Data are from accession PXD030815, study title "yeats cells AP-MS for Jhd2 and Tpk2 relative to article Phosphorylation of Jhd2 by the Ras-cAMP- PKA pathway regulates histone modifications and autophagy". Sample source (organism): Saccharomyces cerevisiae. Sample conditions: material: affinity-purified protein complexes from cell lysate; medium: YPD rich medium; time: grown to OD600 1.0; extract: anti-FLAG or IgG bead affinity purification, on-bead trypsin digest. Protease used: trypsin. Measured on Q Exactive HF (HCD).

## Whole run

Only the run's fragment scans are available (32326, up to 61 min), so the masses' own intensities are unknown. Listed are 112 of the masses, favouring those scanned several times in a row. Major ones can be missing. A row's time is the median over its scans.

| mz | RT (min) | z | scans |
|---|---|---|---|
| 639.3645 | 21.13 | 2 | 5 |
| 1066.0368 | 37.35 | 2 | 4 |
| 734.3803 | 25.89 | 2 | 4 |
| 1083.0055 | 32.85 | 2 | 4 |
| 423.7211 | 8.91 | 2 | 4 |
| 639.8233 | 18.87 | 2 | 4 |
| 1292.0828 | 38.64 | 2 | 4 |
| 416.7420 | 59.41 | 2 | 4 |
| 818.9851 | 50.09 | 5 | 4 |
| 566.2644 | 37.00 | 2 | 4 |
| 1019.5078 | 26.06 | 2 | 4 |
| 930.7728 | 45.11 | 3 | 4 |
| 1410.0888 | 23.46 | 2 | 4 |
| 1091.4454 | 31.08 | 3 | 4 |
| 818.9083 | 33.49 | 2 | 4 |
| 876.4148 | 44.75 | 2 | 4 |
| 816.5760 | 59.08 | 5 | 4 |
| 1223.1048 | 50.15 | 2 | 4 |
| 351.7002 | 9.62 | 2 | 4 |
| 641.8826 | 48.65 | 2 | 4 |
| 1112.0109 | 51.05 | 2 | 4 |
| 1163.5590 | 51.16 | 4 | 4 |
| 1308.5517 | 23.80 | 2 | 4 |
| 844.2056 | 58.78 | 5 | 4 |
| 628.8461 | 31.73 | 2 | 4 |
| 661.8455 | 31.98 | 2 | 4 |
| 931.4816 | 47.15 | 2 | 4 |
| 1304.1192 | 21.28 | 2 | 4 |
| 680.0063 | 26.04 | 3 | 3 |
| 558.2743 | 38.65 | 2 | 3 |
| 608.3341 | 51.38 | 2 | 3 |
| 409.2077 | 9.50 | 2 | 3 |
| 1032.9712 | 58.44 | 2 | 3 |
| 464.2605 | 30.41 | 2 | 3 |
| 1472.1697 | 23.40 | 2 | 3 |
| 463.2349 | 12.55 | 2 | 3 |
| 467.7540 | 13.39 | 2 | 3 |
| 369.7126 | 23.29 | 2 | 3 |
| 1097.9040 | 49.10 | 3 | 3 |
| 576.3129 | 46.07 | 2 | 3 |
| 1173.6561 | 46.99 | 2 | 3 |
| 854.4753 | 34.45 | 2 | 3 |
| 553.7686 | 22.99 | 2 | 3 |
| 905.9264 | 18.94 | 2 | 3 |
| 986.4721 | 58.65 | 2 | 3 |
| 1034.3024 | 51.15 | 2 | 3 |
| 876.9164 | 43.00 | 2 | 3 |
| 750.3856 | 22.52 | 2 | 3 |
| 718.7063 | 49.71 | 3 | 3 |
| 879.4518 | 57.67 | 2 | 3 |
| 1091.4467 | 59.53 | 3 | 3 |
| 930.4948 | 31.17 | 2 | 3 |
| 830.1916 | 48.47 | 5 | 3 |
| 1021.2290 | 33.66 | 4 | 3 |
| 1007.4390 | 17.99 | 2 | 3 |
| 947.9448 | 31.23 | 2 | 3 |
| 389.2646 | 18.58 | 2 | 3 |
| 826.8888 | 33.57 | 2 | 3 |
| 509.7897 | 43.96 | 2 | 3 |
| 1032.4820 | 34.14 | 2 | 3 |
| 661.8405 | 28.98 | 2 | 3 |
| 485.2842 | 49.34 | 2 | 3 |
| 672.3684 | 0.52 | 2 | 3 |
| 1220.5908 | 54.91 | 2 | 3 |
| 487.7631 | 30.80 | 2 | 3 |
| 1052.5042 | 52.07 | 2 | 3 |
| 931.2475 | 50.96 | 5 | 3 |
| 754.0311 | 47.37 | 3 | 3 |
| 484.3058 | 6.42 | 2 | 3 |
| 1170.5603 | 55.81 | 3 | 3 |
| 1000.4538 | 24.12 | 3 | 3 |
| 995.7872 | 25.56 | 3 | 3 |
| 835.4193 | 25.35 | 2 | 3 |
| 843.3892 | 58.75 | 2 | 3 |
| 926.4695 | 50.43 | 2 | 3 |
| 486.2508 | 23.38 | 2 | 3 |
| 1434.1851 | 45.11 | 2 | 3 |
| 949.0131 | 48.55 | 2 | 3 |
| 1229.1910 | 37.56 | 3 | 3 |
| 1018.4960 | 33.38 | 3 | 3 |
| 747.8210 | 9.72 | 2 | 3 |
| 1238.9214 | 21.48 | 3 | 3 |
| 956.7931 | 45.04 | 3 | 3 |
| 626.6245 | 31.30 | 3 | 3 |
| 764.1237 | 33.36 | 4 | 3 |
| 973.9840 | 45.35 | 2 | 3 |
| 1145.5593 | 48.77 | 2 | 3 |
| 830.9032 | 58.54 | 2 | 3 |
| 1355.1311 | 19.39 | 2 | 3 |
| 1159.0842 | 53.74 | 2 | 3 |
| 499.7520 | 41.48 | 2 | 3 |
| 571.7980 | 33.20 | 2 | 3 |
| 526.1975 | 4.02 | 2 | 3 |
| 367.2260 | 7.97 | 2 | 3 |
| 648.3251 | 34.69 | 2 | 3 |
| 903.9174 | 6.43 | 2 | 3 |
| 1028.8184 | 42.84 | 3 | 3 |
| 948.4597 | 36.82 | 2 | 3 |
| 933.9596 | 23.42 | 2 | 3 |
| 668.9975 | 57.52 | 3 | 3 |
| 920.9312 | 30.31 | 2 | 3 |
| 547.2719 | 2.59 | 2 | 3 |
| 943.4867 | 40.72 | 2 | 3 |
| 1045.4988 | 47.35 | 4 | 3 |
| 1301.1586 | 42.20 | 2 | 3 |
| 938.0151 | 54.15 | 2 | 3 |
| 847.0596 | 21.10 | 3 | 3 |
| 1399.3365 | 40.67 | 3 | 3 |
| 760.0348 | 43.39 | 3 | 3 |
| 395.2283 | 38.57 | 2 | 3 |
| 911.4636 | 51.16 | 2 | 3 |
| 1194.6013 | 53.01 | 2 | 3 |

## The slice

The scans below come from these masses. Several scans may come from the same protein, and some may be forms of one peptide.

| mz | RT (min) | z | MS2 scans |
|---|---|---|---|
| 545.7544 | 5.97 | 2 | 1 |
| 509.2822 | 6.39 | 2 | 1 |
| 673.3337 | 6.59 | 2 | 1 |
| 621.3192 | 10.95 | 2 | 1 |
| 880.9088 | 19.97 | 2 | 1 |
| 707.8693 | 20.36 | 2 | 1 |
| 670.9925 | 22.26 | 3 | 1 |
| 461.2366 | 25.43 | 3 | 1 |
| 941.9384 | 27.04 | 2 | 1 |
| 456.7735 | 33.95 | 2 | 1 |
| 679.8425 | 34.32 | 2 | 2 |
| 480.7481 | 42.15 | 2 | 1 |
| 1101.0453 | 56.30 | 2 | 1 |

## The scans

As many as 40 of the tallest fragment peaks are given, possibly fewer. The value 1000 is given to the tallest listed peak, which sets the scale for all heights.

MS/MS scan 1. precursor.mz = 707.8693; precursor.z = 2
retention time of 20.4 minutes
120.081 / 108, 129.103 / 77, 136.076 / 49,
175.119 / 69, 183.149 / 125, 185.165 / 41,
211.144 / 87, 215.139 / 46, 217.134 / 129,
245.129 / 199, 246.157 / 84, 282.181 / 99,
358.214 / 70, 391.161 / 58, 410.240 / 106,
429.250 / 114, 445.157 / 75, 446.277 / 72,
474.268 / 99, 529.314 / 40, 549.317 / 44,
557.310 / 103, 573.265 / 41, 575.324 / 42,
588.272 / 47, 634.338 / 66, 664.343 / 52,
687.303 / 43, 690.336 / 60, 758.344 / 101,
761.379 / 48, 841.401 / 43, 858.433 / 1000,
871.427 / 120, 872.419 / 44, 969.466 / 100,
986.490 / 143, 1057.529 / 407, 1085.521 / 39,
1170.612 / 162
Assignments: [(120.081, "imm F"), (175.119, "y1"), (183.149, "internal PI-CO"), (211.144, "internal PI"), (217.134, "a2"), (245.129, "b2"), (246.157, "y2"), (282.181, "internal PIA"), (358.214, "b3"), (410.240, "internal PIAQ"), (429.250, "b4"), (474.268, "y4"), (529.314, "a5"), (557.310, "b5"), (634.338, "y12^2"), (690.336, "y6"), (761.379, "y7"), (841.401, "y8-NH3"), (858.433, "y8"), (969.466, "y9-NH3"), (986.490, "y9"), (1057.529, "y10"), (1170.612, "y11")]
Best match: FPIAQPATDVEAR 0.99

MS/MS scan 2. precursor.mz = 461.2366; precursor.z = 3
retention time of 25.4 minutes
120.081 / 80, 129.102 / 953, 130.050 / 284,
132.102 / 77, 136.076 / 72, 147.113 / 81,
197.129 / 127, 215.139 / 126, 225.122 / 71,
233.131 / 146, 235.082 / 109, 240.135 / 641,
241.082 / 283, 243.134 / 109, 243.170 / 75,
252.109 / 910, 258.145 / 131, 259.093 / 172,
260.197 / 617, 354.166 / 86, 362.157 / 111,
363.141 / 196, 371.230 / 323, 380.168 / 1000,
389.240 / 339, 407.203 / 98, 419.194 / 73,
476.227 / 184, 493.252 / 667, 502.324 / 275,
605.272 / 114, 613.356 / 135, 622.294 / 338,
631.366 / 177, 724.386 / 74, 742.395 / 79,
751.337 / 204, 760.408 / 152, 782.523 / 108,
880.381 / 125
Assignments: [(132.102, "y1"), (215.139, "internal LE-CO"), (225.122, "internal LE-H2O"), (235.082, "b2-NH3"), (240.135, "internal EK-H2O"), (241.082, "internal EE-H2O"), (243.134, "internal LE"), (243.170, "y2-NH3"), (252.109, "b2"), (258.145, "internal EK"), (259.093, "internal EE"), (260.197, "y2"), (362.157, "b3-H2O"), (363.141, "b3-NH3"), (371.230, "y3-H2O"), (380.168, "b3"), (389.240, "y3"), (476.227, "b4-NH3"), (493.252, "b4"), (502.324, "y4"), (605.272, "b5-NH3"), (613.356, "y5-H2O"), (622.294, "b5"), (631.366, "y5"), (742.395, "y6-H2O"), (751.337, "b6"), (760.408, "y6"), (880.381, "b7")]
Best match: NHQLEEEIEKL 0.99

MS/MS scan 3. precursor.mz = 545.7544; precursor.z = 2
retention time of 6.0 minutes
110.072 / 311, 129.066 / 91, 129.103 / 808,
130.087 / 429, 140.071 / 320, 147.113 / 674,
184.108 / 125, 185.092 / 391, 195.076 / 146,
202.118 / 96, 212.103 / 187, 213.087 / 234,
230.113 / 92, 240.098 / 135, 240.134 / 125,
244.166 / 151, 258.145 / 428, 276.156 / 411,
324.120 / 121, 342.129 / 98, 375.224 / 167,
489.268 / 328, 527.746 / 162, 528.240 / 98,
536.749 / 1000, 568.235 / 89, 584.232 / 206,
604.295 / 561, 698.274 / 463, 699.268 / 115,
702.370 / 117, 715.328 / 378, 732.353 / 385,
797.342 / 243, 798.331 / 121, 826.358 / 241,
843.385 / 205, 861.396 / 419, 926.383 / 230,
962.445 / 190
Assignments: [(129.103, "y1-H2O"), (130.087, "y1-NH3"), (147.113, "y1"), (202.118, "a2"), (212.103, "b2-H2O"), (213.087, "b2-NH3"), (230.113, "b2"), (258.145, "y2-H2O"), (276.156, "y2"), (342.129, "b3-NH3"), (375.224, "y3"), (489.268, "y4"), (536.749, "parent-H2O^2"), (584.232, "b5-H2O"), (604.295, "y5"), (698.274, "b6-H2O"), (715.328, "y6-NH3"), (732.353, "y6"), (797.342, "b7-H2O"), (798.331, "b7-NH3"), (843.385, "y7-H2O"), (861.396, "y7"), (926.383, "b8-H2O"), (962.445, "y8")]
Best match: QTEQDNVEK 0.99

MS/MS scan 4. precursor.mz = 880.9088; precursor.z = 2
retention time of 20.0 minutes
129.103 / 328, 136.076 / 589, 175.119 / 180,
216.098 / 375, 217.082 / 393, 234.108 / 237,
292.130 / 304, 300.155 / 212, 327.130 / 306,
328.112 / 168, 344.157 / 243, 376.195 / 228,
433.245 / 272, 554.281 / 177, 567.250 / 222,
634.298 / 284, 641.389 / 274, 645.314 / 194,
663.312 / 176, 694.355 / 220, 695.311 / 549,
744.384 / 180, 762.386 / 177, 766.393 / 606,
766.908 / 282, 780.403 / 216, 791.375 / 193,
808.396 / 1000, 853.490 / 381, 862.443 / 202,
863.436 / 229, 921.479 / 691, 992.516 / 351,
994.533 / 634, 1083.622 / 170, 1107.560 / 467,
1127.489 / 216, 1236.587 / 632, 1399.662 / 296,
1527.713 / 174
Assignments: [(136.076, "imm Y"), (216.098, "y2-H2O"), (217.082, "y2-NH3"), (234.108, "y2"), (292.130, "internal YQ"), (300.155, "internal IAD"), (344.157, "y3-H2O"), (554.281, "b10^2"), (567.250, "b5"), (695.311, "b6"), (780.403, "a7"), (791.375, "b7-NH3"), (808.396, "b7"), (921.479, "b8"), (992.516, "b9"), (1107.560, "b10"), (1236.587, "b11"), (1399.662, "b12"), (1527.713, "b13")]
Best match: LNSHDQIIADEYQNT 0.99

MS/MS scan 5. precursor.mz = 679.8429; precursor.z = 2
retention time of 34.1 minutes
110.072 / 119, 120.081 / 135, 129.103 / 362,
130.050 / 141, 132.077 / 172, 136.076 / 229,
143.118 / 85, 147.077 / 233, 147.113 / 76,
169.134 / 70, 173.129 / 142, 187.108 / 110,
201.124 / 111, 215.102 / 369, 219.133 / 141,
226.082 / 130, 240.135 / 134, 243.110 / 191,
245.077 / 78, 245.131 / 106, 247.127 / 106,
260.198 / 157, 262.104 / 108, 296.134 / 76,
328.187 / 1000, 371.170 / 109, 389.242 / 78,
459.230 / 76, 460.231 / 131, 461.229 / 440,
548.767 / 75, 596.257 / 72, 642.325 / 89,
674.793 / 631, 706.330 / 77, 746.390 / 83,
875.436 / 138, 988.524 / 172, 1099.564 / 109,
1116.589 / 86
Assignments: [(226.082, "b2-NH3"), (243.110, "b2"), (260.198, "y2"), (371.170, "b3"), (389.242, "y3"), (746.390, "y6"), (875.436, "y7"), (988.524, "y8"), (1099.564, "y9-NH3"), (1116.589, "y9")]
Best match: NQQLEDEIEKL 0.99

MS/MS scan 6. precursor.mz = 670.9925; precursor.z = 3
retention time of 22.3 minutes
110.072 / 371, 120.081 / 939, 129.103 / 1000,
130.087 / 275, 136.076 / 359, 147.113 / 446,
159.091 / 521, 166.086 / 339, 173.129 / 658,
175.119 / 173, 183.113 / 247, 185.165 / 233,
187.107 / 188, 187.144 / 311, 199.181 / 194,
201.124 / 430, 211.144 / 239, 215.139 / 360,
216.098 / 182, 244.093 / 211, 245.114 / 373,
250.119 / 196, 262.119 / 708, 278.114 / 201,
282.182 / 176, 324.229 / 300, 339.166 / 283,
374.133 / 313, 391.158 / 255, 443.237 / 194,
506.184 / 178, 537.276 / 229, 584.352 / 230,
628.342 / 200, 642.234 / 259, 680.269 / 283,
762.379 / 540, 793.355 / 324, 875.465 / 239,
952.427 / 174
Assignments: [(110.072, "imm H"), (120.081, "imm F"), (129.103, "y1-H2O"), (130.087, "y1-NH3"), (136.076, "imm Y"), (147.113, "y1"), (680.269, "b5"), (762.379, "y6"), (793.355, "b6"), (875.465, "y7")]
Best match: KFDEC(+57.02)IQNTITDHYVK 0.90

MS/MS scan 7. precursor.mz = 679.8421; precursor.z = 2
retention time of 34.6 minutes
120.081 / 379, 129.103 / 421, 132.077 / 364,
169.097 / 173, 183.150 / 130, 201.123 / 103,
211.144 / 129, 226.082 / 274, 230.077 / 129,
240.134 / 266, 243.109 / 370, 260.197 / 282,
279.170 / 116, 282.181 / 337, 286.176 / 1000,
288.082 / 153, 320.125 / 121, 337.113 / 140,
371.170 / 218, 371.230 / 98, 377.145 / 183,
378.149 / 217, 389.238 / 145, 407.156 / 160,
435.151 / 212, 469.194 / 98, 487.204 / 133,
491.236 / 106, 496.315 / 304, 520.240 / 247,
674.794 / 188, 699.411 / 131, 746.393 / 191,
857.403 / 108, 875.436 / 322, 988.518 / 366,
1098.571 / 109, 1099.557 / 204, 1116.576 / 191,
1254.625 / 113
Same precursor as scan 5. Shared peaks include that scan's b2, b3, y2, y3, y6, y7, y8 and y9.
Assignments: [(226.082, "b2-NH3"), (243.109, "b2"), (260.197, "y2"), (371.170, "b3"), (371.230, "y3-H2O"), (389.238, "y3"), (487.204, "internal LEDE"), (746.393, "y6"), (875.436, "y7"), (988.518, "y8"), (1098.571, "y9-H2O"), (1099.557, "y9-NH3"), (1116.576, "y9")]
Best match: NQQLEDEIEKL 0.99

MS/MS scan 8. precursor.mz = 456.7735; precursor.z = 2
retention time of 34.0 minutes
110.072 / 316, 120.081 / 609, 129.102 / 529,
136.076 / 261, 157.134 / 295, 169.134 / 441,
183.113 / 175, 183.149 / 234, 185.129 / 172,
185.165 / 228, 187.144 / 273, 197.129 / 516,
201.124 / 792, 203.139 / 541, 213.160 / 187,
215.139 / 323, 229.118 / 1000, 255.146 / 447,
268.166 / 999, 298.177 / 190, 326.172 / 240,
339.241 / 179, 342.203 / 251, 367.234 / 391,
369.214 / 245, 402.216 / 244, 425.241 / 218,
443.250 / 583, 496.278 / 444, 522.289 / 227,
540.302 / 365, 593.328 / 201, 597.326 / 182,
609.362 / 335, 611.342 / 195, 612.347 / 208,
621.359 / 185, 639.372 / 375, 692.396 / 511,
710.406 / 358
Assignments: [(185.129, "y2-H2O"), (201.124, "a2"), (203.139, "y2"), (229.118, "b2"), (268.166, "internal PVA"), (298.177, "internal TPV"), (342.203, "b3"), (369.214, "internal TPVA"), (425.241, "b4-H2O"), (443.250, "b4"), (522.289, "b5-H2O"), (540.302, "b5"), (621.359, "b6-H2O"), (639.372, "b6"), (692.396, "b7-H2O"), (710.406, "b7")]
Best match: VELTPVAIA 0.99

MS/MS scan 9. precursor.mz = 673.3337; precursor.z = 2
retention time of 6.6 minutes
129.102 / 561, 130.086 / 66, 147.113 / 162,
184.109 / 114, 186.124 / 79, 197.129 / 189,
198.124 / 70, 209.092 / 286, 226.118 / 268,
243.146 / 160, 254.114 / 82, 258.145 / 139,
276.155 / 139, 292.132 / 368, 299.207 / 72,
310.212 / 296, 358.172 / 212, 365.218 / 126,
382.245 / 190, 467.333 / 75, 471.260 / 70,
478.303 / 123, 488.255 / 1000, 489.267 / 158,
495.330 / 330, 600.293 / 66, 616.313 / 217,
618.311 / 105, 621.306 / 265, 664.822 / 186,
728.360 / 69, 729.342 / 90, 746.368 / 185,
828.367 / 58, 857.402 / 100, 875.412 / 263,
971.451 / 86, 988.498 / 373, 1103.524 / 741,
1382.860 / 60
Assignments: [(129.102, "y1-H2O"), (130.086, "y1-NH3"), (147.113, "y1"), (226.118, "b2-NH3"), (243.146, "b2"), (258.145, "y2-H2O"), (276.155, "y2"), (358.172, "b3"), (471.260, "b4"), (489.267, "y4"), (600.293, "b5"), (616.313, "y10^2"), (618.311, "y5"), (664.822, "parent-NH3^2"), (728.360, "b6"), (729.342, "y6-NH3"), (746.368, "y6"), (857.402, "b7"), (875.412, "y7"), (971.451, "b8"), (988.498, "y8"), (1103.524, "y9")]
Best match: NKDLEQENVEK 0.99

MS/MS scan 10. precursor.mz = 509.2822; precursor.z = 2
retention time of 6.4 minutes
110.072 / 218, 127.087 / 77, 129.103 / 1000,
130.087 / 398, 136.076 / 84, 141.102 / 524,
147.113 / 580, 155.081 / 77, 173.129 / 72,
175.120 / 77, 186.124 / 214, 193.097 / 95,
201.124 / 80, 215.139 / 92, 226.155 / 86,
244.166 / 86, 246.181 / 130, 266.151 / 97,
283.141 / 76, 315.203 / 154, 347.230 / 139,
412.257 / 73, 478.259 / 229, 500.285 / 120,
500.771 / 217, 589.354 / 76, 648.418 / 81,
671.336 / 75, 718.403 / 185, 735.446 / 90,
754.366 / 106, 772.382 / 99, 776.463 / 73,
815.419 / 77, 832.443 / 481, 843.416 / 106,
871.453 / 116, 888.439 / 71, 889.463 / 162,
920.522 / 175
Assignments: [(129.103, "y1-H2O"), (130.087, "y1-NH3"), (147.113, "y1"), (173.129, "internal TV-CO"), (186.124, "b1"), (201.124, "internal TV"), (215.139, "internal LT"), (246.181, "y2"), (283.141, "b2-NH3"), (347.230, "y3"), (500.771, "parent-NH3^2"), (589.354, "y5"), (671.336, "b5"), (718.403, "y6"), (772.382, "b6"), (815.419, "y7-NH3"), (832.443, "y7"), (871.453, "b7")]
Best match: (+57.02)-KNEELTVK 0.55; else K(+57.02)NEELTVK 0.35

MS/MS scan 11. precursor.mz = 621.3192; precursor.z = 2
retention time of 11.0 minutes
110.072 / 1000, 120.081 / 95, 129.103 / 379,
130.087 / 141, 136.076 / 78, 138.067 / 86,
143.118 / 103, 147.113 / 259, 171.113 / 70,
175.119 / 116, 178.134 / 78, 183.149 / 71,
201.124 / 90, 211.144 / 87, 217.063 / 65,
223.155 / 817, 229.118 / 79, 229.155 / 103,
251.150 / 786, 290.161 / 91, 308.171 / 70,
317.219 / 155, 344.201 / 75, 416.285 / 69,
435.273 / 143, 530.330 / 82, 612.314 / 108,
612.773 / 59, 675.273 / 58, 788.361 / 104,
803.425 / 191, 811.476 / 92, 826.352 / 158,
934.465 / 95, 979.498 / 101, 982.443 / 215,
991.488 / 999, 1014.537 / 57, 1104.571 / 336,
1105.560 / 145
Assignments: [(110.072, "imm H"), (129.103, "y1-H2O"), (130.087, "y1-NH3"), (143.118, "internal LG-CO"), (147.113, "y1"), (171.113, "internal LG"), (223.155, "a2"), (251.150, "b2"), (290.161, "b3-H2O"), (308.171, "b3"), (317.219, "y3"), (416.285, "y4"), (530.330, "y5"), (612.314, "parent-H2O^2"), (803.425, "y8"), (826.352, "b8"), (934.465, "y9"), (982.443, "b10"), (991.488, "y10"), (1104.571, "y11")]
Best match: HLGMGSENVGIK 0.99

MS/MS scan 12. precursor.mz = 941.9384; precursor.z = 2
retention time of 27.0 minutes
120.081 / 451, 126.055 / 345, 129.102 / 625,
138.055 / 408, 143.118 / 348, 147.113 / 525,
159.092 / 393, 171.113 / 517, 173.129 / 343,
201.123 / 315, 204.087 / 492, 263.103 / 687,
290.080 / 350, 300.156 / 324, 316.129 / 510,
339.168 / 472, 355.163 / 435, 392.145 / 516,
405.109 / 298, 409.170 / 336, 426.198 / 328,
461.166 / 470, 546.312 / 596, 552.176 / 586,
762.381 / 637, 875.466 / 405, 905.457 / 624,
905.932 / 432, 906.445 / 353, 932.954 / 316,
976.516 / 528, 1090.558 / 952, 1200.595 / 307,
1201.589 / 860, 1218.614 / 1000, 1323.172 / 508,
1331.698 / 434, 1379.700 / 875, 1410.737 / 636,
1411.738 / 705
Compared with scan 6, the neutral mass is about 128.09 Da lighter. Recurring here: scan 6's y1, y6 and y7. Moved by the same mass: that scan's b5 to 552.176 (b4 here).
Assignments: [(120.081, "imm F"), (129.102, "y1-H2O"), (147.113, "y1"), (263.103, "b2"), (290.080, "internal EC(+57.02)"), (392.145, "b3"), (405.109, "internal DEC(+57.02)"), (546.312, "y4"), (552.176, "b4"), (762.381, "y6"), (875.466, "y7"), (976.516, "y8"), (1090.558, "y9"), (1200.595, "y10-H2O"), (1201.589, "y10-NH3"), (1218.614, "y10"), (1331.698, "y11")]
Best match: FDEC(+57.02)IQNTITDHYVK 0.99

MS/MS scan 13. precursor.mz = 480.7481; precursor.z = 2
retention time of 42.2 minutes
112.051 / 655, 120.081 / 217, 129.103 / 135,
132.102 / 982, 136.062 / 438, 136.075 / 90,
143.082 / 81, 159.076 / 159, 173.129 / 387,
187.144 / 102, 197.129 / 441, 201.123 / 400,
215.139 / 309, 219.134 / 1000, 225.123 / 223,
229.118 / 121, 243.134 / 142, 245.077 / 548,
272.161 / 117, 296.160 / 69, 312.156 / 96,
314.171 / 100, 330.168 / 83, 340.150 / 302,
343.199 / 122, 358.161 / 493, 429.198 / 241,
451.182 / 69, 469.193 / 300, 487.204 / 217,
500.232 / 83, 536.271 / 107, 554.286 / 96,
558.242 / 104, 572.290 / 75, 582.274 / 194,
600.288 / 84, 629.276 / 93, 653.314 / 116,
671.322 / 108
Assignments: [(132.102, "y1"), (143.082, "internal AA"), (159.076, "internal AS"), (201.123, "y2-H2O"), (215.139, "a2"), (219.134, "y2"), (225.123, "b2-H2O"), (229.118, "internal LD"), (243.134, "b2"), (245.077, "internal DE"), (272.161, "y3-H2O"), (296.160, "internal EIA-H2O"), (314.171, "internal EIA"), (330.168, "a3"), (340.150, "b3-H2O"), (343.199, "y4-H2O"), (358.161, "b3"), (429.198, "internal DEIA"), (469.193, "b4-H2O"), (487.204, "b4"), (572.290, "a5"), (582.274, "b5-H2O"), (600.288, "b5"), (653.314, "b6-H2O"), (671.322, "b6")]
Best match: ELDEIAASL 0.99

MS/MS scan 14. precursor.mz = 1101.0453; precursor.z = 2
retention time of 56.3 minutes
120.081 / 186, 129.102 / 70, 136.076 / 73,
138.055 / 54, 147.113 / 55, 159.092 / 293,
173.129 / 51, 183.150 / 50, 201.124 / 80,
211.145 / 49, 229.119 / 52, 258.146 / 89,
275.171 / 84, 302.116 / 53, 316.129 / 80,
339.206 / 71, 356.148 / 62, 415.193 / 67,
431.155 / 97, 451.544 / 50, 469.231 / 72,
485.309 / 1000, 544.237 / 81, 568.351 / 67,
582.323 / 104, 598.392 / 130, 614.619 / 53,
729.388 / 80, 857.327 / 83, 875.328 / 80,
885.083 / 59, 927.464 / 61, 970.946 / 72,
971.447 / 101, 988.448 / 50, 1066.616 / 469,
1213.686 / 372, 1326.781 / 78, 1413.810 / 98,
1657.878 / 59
Assignments: [(120.081, "imm F"), (129.102, "y1-H2O"), (147.113, "y1"), (159.092, "imm W"), (183.150, "internal LP-CO"), (201.124, "a2"), (211.145, "internal LP"), (229.119, "b2"), (258.146, "y2-NH3"), (275.171, "y2"), (302.116, "internal DW"), (316.129, "internal WE"), (339.206, "internal PIQ"), (356.148, "internal PEE"), (415.193, "b3"), (431.155, "internal DWE"), (469.231, "internal PEEL"), (485.309, "y4"), (544.237, "b4"), (598.392, "y5"), (857.327, "b7-H2O"), (875.328, "b7"), (1066.616, "y9"), (1213.686, "y10"), (1326.781, "y11"), (1413.810, "y12"), (1657.878, "y14")]
Best match: LDWEDESIFPEELLPIQK 0.90

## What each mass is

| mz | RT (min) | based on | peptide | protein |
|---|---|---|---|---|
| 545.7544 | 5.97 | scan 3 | QTEQDNVEK | TPM1 |
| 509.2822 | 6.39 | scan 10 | (+57.02)-KNEELTVK (site uncertain) | TPM1 |
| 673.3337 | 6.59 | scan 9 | NKDLEQENVEK | TPM1 |
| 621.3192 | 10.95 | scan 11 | HLGMGSENVGIK | GLR1 |
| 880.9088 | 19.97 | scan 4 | LNSHDQIIADEYQNT | GLR1 |
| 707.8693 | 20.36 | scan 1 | FPIAQPATDVEAR | RPL13A (or a close relative) |
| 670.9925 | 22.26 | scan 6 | KFDEC(+57.02)IQNTITDHYVK | GLR1 |
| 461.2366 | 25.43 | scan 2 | NHQLEEEIEKL | TPM1 |
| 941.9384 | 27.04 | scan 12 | FDEC(+57.02)IQNTITDHYVK | GLR1 |
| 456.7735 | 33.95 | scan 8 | VELTPVAIA | GLR1 |
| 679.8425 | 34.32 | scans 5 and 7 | NQQLEDEIEKL | TPM1 |
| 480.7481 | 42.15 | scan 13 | ELDEIAASL | TPM1 |
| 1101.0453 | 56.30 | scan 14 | LDWEDESIFPEELLPIQK | GSY1 |

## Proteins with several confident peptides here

- Scans 2, 3, 5, 7, 9, 10 and 13: 6 peptides of Tropomyosin-1 (TPM1, P17536). These scans cover residues 29-39, 50-60, 69-77, 88-98, 174-181 and 188-196 of its 199 residues.
- Scans 4, 6, 8, 11 and 12: 5 peptides of Glutathione reductase (GLR1, P41921). These scans cover residues 235-250, 298-324 and 339-347 of its 483 residues.